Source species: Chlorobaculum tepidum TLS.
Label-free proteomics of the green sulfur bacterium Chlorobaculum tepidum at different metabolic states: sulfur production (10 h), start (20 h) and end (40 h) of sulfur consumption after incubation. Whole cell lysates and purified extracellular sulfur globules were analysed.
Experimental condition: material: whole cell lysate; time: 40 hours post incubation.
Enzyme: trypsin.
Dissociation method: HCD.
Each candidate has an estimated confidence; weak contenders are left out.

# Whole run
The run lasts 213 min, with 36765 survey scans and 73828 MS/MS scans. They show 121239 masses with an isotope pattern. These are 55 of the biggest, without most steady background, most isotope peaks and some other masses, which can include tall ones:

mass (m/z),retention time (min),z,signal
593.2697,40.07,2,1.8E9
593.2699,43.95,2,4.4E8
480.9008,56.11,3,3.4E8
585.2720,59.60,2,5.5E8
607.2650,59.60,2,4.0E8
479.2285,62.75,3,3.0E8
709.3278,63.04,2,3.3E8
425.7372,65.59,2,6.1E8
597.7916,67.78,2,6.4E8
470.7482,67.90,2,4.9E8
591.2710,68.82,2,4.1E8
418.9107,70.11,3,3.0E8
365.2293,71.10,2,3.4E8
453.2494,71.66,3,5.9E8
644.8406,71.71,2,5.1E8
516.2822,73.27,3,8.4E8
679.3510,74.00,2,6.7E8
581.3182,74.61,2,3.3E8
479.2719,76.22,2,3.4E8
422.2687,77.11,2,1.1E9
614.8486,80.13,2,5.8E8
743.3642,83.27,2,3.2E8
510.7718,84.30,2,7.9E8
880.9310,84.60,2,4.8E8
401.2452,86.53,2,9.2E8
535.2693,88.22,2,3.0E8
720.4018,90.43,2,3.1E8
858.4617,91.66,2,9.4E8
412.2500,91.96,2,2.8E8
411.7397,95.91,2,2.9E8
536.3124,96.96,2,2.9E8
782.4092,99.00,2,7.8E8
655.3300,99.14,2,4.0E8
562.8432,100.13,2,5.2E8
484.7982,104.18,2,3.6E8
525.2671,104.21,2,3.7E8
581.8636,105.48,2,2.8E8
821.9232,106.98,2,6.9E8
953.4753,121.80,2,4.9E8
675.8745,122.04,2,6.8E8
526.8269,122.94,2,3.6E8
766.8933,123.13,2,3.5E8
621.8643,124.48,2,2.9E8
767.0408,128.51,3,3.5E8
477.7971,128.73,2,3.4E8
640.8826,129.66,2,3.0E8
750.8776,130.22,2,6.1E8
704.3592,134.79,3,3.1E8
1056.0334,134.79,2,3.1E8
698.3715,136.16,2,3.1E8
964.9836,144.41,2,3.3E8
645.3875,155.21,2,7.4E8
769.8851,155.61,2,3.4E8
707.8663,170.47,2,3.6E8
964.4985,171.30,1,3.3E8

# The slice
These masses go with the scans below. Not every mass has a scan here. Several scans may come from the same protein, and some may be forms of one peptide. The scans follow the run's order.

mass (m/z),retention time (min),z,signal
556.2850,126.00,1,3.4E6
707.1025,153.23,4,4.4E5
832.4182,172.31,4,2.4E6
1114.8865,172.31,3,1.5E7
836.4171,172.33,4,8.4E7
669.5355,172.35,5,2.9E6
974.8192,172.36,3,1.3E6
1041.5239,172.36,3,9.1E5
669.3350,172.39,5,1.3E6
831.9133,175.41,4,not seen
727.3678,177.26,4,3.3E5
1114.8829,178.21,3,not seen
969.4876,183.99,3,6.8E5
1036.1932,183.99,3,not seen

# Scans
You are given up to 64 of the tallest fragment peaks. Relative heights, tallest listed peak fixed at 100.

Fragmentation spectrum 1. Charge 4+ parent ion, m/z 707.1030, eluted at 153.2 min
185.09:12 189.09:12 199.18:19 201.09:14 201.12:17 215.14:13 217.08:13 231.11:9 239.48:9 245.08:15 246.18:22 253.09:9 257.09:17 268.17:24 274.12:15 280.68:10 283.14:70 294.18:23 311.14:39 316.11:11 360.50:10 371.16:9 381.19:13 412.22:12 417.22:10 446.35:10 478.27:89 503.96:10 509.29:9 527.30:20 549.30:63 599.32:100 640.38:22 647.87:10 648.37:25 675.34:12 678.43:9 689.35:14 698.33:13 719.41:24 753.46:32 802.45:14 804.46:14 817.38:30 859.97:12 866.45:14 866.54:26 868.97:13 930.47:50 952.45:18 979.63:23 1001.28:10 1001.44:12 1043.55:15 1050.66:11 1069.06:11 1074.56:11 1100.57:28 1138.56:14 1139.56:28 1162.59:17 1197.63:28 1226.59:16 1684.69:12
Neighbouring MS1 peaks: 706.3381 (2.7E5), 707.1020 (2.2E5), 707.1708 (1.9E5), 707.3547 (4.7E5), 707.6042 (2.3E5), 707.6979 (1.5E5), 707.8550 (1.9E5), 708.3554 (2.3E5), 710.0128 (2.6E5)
Top candidate: YFVTNSETM[Oxidation]EAELDEALILIHDKK
Estimated probability: 0.90
Alternatives: none found
Source protein: Chaperonin GroEL (groEL, Q8KF02)
Assignments: 527.30: y4 | 640.38: y5 +I | 753.46: y6 +L | 866.54: y7 +I | 979.63: y8 +L | 1050.66: y9 +A | 647.87: y11++ +DE | 804.46: y14++ +AEL | 868.97: y15++ +E | 311.14: b2 +YF | 509.29: y4-H2O | 859.97: y15-H2O++ | 283.14: a2 | 316.11: internal DEA | 381.19: internal HDK

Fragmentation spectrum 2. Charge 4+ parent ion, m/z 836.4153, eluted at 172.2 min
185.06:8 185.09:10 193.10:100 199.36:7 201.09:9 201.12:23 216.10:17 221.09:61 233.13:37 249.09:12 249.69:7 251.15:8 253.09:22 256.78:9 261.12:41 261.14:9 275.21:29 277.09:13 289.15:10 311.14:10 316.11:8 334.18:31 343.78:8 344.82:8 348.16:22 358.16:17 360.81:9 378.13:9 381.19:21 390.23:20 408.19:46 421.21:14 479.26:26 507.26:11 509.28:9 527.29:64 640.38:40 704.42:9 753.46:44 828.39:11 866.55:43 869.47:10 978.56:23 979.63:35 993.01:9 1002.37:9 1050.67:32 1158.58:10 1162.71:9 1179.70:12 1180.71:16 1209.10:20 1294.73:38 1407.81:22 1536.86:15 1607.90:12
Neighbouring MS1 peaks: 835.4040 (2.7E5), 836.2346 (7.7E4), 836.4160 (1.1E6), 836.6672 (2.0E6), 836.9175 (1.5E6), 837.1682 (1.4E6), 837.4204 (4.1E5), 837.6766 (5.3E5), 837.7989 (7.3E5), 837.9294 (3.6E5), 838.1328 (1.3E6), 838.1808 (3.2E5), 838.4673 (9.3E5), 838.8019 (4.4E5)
Against scan 1, this peptide measures about 517.25 Da heavier. Recurring here: that scan's y4, y5, y6, y7, y8 and y9. Moved by the same mass: that scan's b2 to 828.39 (b7 here).
Top candidate: GYLSPYFVTNSETM[Oxidation]EAELDEALILIHDKK
Estimated probability: 0.99
Alternatives: none found
Source protein: Chaperonin GroEL (groEL, Q8KF02)
Assignments: 275.21: y2 +KK | 390.23: y3 +D | 527.29: y4 +H | 640.38: y5 +I | 753.46: y6 +L | 866.55: y7 +I | 979.63: y8 +L | 1050.67: y9 +A | 1179.70: y10 +E | 1294.73: y11 +D | 1407.81: y12 +L | 704.42: y12++ | 1536.86: y13 +E | 1607.90: y14 +A | 993.01: y17++ +TM[Oxidation]E | 221.09: b2 +GY | 334.18: b3 +L | 421.21: b4 +S | 828.39: b7 +PYF | 509.28: y4-H2O | 193.10: a2 | 185.09: internal SP | 201.09: internal EA | 201.12: internal LS | 216.10: internal TN | 233.13: internal PY-CO | 249.09: internal TM[Oxidation] | 251.15: internal IH | 253.09: internal HD | 261.12: internal PY | 277.09: internal M[Oxidation]E | 311.14: internal YF | 316.11: internal DEA | 348.16: internal SPY | 358.16: internal ELD | 378.13: internal ETM[Oxidation] | 381.19: internal HDK | 408.19: internal PYF | 479.26: internal LIHD | 507.26: internal PYFV | 1180.71: y10 iso1

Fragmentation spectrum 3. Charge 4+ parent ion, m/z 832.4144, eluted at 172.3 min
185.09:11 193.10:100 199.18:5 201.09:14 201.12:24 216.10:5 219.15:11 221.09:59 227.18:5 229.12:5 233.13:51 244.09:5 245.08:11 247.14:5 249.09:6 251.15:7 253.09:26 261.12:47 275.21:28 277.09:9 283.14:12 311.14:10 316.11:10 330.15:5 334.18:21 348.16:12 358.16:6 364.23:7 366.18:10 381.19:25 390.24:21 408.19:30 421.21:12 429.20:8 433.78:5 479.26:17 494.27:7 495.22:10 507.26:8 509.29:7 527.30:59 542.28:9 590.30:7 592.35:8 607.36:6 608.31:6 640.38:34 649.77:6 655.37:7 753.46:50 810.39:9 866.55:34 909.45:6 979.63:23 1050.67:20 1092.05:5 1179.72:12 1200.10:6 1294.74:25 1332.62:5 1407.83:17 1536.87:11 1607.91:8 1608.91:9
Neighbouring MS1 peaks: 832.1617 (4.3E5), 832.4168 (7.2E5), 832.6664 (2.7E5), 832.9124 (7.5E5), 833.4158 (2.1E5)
Compared with scan 2, the neutral mass is about 16.00 Da lighter. Shared peaks include scan 2's y7, y8, y9, y10, y11, y12, y13 and y14.
Top candidate: GYLSPYFVTNSETMEAELDEALILIHDKK
Estimated probability: 0.99
Alternatives: none found
Source protein: Chaperonin GroEL (groEL, Q8KF02)
Assignments: 275.21: y2 +KK | 390.24: y3 +D | 527.30: y4 +H | 640.38: y5 +I | 753.46: y6 +L | 866.55: y7 +I | 433.78: y7++ | 979.63: y8 +L | 1050.67: y9 +A | 1179.72: y10 +E | 1294.74: y11 +D | 1407.83: y12 +L | 1536.87: y13 +E | 1607.91: y14 +A | 221.09: b2 +GY | 334.18: b3 +L | 421.21: b4 +S | 509.29: y4-H2O | 810.39: b7-H2O | 909.45: b8-H2O | 193.10: a2 | 185.09: internal SP | 199.18: internal LI-CO | 201.09: internal EA | 201.12: internal LS | 216.10: internal TN | 219.15: internal FV-CO | 227.18: internal LI | 229.12: internal LD | 233.13: internal PY-CO | 245.08: internal DE | 247.14: internal FV | 251.15: internal IH | 253.09: internal HD | 261.12: internal PY | 283.14: internal YF-CO | 311.14: internal YF | 316.11: internal DEA | 330.15: internal SPY-H2O | 348.16: internal SPY | 358.16: internal ELD | 364.23: internal LIH | 366.18: internal IHD | 381.19: internal HDK | 408.19: internal PYF | 429.20: internal AELD | 479.26: internal LIHD | 494.27: internal IHDK | 495.22: internal SPYF | 507.26: internal PYFV | 608.31: internal PYFVT | 1608.91: y14 iso1

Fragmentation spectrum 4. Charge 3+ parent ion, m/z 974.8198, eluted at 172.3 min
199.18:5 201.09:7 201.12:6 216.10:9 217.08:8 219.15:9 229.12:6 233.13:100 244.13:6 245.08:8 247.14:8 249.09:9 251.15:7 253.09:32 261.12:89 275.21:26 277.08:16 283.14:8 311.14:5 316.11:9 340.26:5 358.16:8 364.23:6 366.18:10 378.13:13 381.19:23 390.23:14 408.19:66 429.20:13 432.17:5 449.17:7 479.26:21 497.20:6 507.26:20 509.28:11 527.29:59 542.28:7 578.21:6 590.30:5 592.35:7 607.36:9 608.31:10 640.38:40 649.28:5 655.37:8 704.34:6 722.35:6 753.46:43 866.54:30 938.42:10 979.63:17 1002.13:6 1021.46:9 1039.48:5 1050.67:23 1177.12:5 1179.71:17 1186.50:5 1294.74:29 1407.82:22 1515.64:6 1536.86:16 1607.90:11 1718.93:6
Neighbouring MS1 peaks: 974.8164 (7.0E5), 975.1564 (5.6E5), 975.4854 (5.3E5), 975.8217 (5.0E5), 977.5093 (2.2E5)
Relative to scan 1, the neutral mass is about 97.05 Da heavier. Recurring here: that scan's y4, y5, y6, y7, y8 and y9. Moved by the same mass: that scan's b2 to 408.19 (b3 here).
Top candidate: PYFVTNSETM[Oxidation]EAELDEALILIHDKK
Estimated probability: 0.99
Alternatives: none found
Source protein: Chaperonin GroEL (groEL, Q8KF02)
Assignments: 275.21: y2 +KK | 390.23: y3 +D | 527.29: y4 +H | 640.38: y5 +I | 753.46: y6 +L | 866.54: y7 +I | 979.63: y8 +L | 1050.67: y9 +A | 1179.71: y10 +E | 1294.74: y11 +D | 1407.82: y12 +L | 1536.86: y13 +E | 1607.90: y14 +A | 261.12: b2 +PY | 408.19: b3 +F | 507.26: b4 +V | 608.31: b5 +T | 722.35: b6 +N | 938.42: b8 +SE | 1039.48: b9 +T | 1186.50: b10 +M[Oxidation] | 1515.64: b13 +EAE | 509.28: y4-H2O | 1718.93: y15-H2O | 590.30: b5-H2O | 704.34: b6-H2O | 1021.46: b9-H2O | 233.13: a2 | 479.26: a4 | 201.09: internal EA | 201.12: internal VT | 216.10: internal TN | 217.08: internal SE | 219.15: internal FV-CO | 229.12: internal LD | 244.13: internal DK | 245.08: internal DE | 247.14: internal FV | 249.09: internal TM[Oxidation] | 251.15: internal IH | 253.09: internal HD | 277.08: internal M[Oxidation]E | 283.14: internal YF-CO | 311.14: internal YF | 316.11: internal DEA | 340.26: internal LIL | 358.16: internal ELD | 364.23: internal LIH | 366.18: internal IHD | 378.13: internal ETM[Oxidation] | 381.19: internal HDK | 429.20: internal AELD | 432.17: internal TNSE | 449.17: internal TM[Oxidation]EA

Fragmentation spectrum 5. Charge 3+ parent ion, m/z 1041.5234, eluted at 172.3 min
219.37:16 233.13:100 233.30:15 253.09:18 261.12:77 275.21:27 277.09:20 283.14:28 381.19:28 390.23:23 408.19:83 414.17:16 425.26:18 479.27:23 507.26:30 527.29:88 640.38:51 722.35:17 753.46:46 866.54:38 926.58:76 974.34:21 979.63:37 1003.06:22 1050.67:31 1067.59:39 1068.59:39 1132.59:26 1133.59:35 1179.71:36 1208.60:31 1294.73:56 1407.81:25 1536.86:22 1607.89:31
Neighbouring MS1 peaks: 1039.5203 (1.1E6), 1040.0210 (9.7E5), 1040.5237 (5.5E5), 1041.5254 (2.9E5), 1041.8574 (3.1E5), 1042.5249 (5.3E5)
Compared with scan 4, the neutral mass is about 200.11 Da heavier. The two peak together, so the shorter may have broken off the longer in the ion source. Recurring here: that scan's y7, y8, y9, y10, y11, y12, y13 and y14.
Top candidate: LSPYFVTNSETM[Oxidation]EAELDEALILIHDKK
Estimated probability: 0.99
Alternatives: none found
Source protein: Chaperonin GroEL (groEL, Q8KF02)
Assignments: 275.21: y2 +KK | 390.23: y3 +D | 527.29: y4 +H | 640.38: y5 +I | 753.46: y6 +L | 866.54: y7 +I | 979.63: y8 +L | 1050.67: y9 +A | 1179.71: y10 +E | 1294.73: y11 +D | 1407.81: y12 +L | 1536.86: y13 +E | 1607.89: y14 +A | 1208.60: y21++ | 425.26: y7-NH3++ | 233.13: internal PY-CO | 253.09: internal HD | 261.12: internal PY | 277.09: internal M[Oxidation]E | 381.19: internal HDK | 408.19: internal PYF | 507.26: internal PYFV | 722.35: internal PYFVTN

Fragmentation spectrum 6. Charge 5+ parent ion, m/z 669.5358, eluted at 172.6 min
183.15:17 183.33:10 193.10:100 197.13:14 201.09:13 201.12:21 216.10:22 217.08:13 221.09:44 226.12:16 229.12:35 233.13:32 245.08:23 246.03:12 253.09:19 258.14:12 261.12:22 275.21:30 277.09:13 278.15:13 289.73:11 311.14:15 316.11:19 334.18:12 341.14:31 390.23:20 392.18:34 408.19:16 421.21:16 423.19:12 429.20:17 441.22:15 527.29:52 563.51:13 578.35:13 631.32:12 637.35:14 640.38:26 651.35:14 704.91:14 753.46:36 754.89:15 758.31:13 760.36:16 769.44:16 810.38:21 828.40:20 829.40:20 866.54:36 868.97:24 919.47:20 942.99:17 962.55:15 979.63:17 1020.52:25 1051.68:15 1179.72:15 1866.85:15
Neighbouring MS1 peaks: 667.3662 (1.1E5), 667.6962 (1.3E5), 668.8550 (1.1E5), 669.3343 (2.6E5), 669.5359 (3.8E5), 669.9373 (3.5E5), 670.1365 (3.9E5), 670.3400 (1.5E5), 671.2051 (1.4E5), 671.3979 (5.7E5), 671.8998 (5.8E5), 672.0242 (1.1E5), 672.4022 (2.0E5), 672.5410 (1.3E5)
Top candidate: GYLSPYFVTNSETM[Oxidation]EAELDEALILIHDKK picked at isotope +1
Estimated probability: 0.90
Alternatives: none found
Source protein: Chaperonin GroEL (groEL, Q8KF02)
Assignments: 275.21: y2 +KK | 390.23: y3 +D | 527.29: y4 +H | 640.38: y5 +I | 753.46: y6 +L | 866.54: y7 +I | 979.63: y8 +L | 1179.72: y10 +EA | 868.97: y15++ | 221.09: b2 +GY | 334.18: b3 +L | 421.21: b4 +S | 828.40: b7 +PYF | 810.38: b7-H2O | 193.10: a2 | 316.11: internal DEA | 408.19: internal PYF | 429.20: internal AELD | 829.40: b7 iso1

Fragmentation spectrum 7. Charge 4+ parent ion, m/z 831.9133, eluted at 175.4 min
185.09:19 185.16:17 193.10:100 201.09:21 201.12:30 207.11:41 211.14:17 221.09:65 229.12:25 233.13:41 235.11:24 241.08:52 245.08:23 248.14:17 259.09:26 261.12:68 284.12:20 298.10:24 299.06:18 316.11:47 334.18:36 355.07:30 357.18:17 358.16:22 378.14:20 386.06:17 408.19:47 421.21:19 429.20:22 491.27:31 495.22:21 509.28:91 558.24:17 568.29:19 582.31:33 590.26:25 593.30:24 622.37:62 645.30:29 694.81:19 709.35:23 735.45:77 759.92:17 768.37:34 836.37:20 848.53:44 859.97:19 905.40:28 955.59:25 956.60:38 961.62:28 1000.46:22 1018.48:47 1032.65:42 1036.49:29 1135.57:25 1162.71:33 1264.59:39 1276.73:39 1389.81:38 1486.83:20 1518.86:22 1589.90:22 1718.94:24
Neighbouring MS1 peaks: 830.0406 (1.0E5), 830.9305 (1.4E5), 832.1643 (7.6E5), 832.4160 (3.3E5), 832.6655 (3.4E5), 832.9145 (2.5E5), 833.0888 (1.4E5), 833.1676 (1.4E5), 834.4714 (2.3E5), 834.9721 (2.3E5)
Relative to scan 2, the neutral mass is about 18.01 Da lighter. The peaks in common include that scan's b2, b3 and b4. Moved by the same mass: that scan's y4 to 509.28, y5 to 622.37, y6 to 735.45, y7 to 848.53, y8 to 961.62.
Top candidate: GYLSPYFVTNSETM[Oxidation]EAELDEALILIHD[Dehydrated]KK
Estimated probability: 0.80
Alternatives: none found
Source protein: Chaperonin GroEL (groEL, Q8KF02), if the peptide is right
Assignments: 509.28: y4 | 622.37: y5 +I | 735.45: y6 +L | 848.53: y7 +I | 961.62: y8 +L | 1032.65: y9 +A | 1276.73: y11 +DE | 1389.81: y12 +L | 1518.86: y13 +E | 1589.90: y14 +A | 1718.94: y15 +E | 859.97: y15++ | 221.09: b2 +GY | 334.18: b3 +L | 421.21: b4 +S | 491.27: y4-H2O | 193.10: a2 | 298.10: internal DEA-H2O | 316.11: internal DEA | 358.16: internal ELD | 408.19: internal PYF | 429.20: internal AELD | 495.22: internal SPYF

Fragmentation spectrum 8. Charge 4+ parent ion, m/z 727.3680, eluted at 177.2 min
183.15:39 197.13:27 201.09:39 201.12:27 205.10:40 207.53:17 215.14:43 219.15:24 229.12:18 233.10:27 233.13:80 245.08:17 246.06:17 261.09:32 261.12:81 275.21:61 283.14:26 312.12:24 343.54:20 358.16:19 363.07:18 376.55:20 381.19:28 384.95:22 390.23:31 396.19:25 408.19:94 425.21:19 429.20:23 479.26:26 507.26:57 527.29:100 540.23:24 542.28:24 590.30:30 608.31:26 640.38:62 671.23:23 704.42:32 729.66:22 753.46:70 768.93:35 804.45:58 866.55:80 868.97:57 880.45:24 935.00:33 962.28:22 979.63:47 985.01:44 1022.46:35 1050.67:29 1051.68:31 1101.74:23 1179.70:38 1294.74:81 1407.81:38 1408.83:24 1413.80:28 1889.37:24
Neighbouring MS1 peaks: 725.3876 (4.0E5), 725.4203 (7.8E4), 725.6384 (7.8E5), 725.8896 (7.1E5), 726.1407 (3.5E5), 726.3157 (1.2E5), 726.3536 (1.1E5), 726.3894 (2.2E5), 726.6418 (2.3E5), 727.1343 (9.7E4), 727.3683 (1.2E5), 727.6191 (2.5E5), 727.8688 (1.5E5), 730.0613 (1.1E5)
Relative to scan 4, the neutral mass is about 15.99 Da lighter. Shared peaks include that scan's y5, y6, y7, y8, y9, y10, y11 and y12.
Top candidate: PYFVTNSETMEAELDEALILIHDKK
Estimated probability: 0.99
Alternatives: none found
Source protein: Chaperonin GroEL (groEL, Q8KF02)
Assignments: 275.21: y2 +KK | 390.23: y3 +D | 527.29: y4 +H | 640.38: y5 +I | 753.46: y6 +L | 866.55: y7 +I | 979.63: y8 +L | 1050.67: y9 +A | 1179.70: y10 +E | 1294.74: y11 +D | 1407.81: y12 +L | 704.42: y12++ | 768.93: y13++ +E | 804.45: y14++ +A | 868.97: y15++ +E | 985.01: y17++ +TM | 261.12: b2 +PY | 408.19: b3 +F | 507.26: b4 +V | 608.31: b5 +T | 590.30: b5-H2O | 233.13: a2 | 479.26: a4 | 201.09: internal EA | 201.12: internal VT | 205.10: internal TM-CO | 229.12: internal LD | 233.10: internal TM | 245.08: internal DE | 261.09: internal ME | 358.16: internal ELD | 381.19: internal HDK | 429.20: internal AELD | 1051.68: y9 iso1

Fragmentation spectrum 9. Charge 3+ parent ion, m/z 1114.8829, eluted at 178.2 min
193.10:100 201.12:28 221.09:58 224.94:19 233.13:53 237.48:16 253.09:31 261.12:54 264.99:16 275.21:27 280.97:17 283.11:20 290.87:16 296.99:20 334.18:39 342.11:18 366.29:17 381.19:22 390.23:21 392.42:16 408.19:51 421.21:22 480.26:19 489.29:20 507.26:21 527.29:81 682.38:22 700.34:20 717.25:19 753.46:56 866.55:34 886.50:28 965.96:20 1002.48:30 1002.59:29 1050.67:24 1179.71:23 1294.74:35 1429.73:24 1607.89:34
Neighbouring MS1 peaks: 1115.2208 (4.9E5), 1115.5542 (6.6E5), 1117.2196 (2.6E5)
The same neutral mass as scan 2, in a different charge state, but 6 min later. Shared peaks include that scan's y3, y4, y6, y7, y9, y10, y11 and y14.
Top candidate: GYLSPYFVTNSETM[Oxidation]EAELDEALILIHDKK
Estimated probability: 0.90
Alternatives: none found
Source protein: Chaperonin GroEL (groEL, Q8KF02)
Assignments: 275.21: y2 +KK | 390.23: y3 +D | 527.29: y4 +H | 753.46: y6 +LI | 866.55: y7 +I | 1050.67: y9 +AL | 1179.71: y10 +E | 1294.74: y11 +D | 1607.89: y14 +AEL | 221.09: b2 +GY | 334.18: b3 +L | 421.21: b4 +S | 193.10: a2 | 201.12: internal LS | 233.13: internal PY-CO | 253.09: internal HD | 261.12: internal PY | 381.19: internal HDK | 408.19: internal PYF | 507.26: internal PYFV

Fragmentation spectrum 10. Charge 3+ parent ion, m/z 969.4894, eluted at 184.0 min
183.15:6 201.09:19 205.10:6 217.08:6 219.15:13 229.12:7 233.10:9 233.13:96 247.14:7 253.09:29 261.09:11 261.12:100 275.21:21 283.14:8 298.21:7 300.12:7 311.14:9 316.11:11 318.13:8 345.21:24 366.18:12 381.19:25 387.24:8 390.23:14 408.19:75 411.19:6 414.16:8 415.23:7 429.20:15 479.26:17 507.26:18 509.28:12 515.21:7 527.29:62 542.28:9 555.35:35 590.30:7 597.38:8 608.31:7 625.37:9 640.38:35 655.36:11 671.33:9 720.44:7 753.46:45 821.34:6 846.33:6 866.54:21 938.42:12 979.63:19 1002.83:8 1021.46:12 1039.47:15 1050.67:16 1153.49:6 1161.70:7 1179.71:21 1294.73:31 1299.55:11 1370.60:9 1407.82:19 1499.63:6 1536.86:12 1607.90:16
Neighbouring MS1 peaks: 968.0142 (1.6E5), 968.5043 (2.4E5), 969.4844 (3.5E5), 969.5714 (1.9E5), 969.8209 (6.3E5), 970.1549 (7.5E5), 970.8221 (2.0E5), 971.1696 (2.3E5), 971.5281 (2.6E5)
The same neutral mass as scan 8, in a different charge state, but 7 min later. The peaks in common include that scan's y5, y6, y7, y8, y9, y10, y11 and y12.
Top candidate: PYFVTNSETMEAELDEALILIHDKK
Estimated probability: 0.99
Alternatives: none found
Source protein: Chaperonin GroEL (groEL, Q8KF02)
Assignments: 275.21: y2 +KK | 390.23: y3 +D | 527.29: y4 +H | 640.38: y5 +I | 753.46: y6 +L | 866.54: y7 +I | 979.63: y8 +L | 1050.67: y9 +A | 1179.71: y10 +E | 1294.73: y11 +D | 1407.82: y12 +L | 1536.86: y13 +E | 1607.90: y14 +A | 261.12: b2 +PY | 408.19: b3 +F | 507.26: b4 +V | 608.31: b5 +T | 938.42: b8 +NSE | 1039.47: b9 +T | 1299.55: b11 +ME | 1370.60: b12 +A | 1499.63: b13 +E | 509.28: y4-H2O | 1161.70: y10-H2O | 590.30: b5-H2O | 1021.46: b9-H2O | 1153.49: b10-NH3 | 233.13: a2 | 479.26: a4 | 201.09: internal EA | 205.10: internal TM-CO | 217.08: internal SE | 219.15: internal FV-CO | 229.12: internal LD | 233.10: internal TM | 247.14: internal FV | 253.09: internal HD | 261.09: internal ME | 283.14: internal YF-CO | 298.21: internal ALI | 300.12: internal SET-H2O | 311.14: internal YF | 316.11: internal DEA | 318.13: internal SET | 366.18: internal IHD | 381.19: internal HDK | 429.20: internal AELD

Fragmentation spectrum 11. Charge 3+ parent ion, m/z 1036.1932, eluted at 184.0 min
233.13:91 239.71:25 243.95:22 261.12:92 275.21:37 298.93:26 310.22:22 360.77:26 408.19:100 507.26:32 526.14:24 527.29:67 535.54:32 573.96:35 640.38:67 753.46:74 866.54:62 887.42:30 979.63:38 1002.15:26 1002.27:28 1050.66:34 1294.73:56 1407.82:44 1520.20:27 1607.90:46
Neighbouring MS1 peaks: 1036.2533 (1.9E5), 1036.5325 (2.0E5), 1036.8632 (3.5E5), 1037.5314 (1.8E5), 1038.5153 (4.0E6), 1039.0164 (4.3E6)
Against scan 5, this peptide measures about 15.99 Da lighter. Shared peaks include scan 5's y5, y6, y7, y8, y9, y11, y12 and y14.
Top candidate: LSPYFVTNSETMEAELDEALILIHDKK
Estimated probability: 0.90
Alternatives: none found
Source protein: Chaperonin GroEL (groEL, Q8KF02)
Assignments: 275.21: y2 +KK | 527.29: y4 +HD | 640.38: y5 +I | 753.46: y6 +L | 866.54: y7 +I | 979.63: y8 +L | 1050.66: y9 +A | 1294.73: y11 +DE | 1407.82: y12 +L | 1607.90: y14 +AE | 233.13: internal PY-CO | 261.12: internal PY | 408.19: internal PYF | 507.26: internal PYFV

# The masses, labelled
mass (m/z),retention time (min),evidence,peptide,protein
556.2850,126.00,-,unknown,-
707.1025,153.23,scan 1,YFVTNSETM[Oxidation]EAELDEALILIHDKK,groEL
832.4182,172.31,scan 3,GYLSPYFVTNSETMEAELDEALILIHDKK,groEL
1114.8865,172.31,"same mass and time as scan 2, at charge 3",GYLSPYFVTNSETM[Oxidation]EAELDEALILIHDKK,groEL
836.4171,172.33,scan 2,GYLSPYFVTNSETM[Oxidation]EAELDEALILIHDKK,groEL
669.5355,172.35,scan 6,GYLSPYFVTNSETM[Oxidation]EAELDEALILIHDKK picked at isotope +1,groEL
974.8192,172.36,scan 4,PYFVTNSETM[Oxidation]EAELDEALILIHDKK,groEL
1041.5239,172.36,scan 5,LSPYFVTNSETM[Oxidation]EAELDEALILIHDKK,groEL
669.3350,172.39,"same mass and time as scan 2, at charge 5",GYLSPYFVTNSETM[Oxidation]EAELDEALILIHDKK,groEL
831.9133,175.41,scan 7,GYLSPYFVTNSETM[Oxidation]EAELDEALILIHD[Dehydrated]KK (uncertain),"groEL, if the peptide is right"
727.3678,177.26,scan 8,PYFVTNSETMEAELDEALILIHDKK,groEL
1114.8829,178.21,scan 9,GYLSPYFVTNSETM[Oxidation]EAELDEALILIHDKK,groEL
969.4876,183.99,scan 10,PYFVTNSETMEAELDEALILIHDKK,groEL
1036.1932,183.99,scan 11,LSPYFVTNSETMEAELDEALILIHDKK,groEL

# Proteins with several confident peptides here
- Scans 1, 2, 3, 4, 5, 6, 8, 9, 10 and 11: 4 peptides of Chaperonin GroEL (groEL, Q8KF02). These scans cover residues 198-226 of its 545 residues. Scan 7 may belong here too.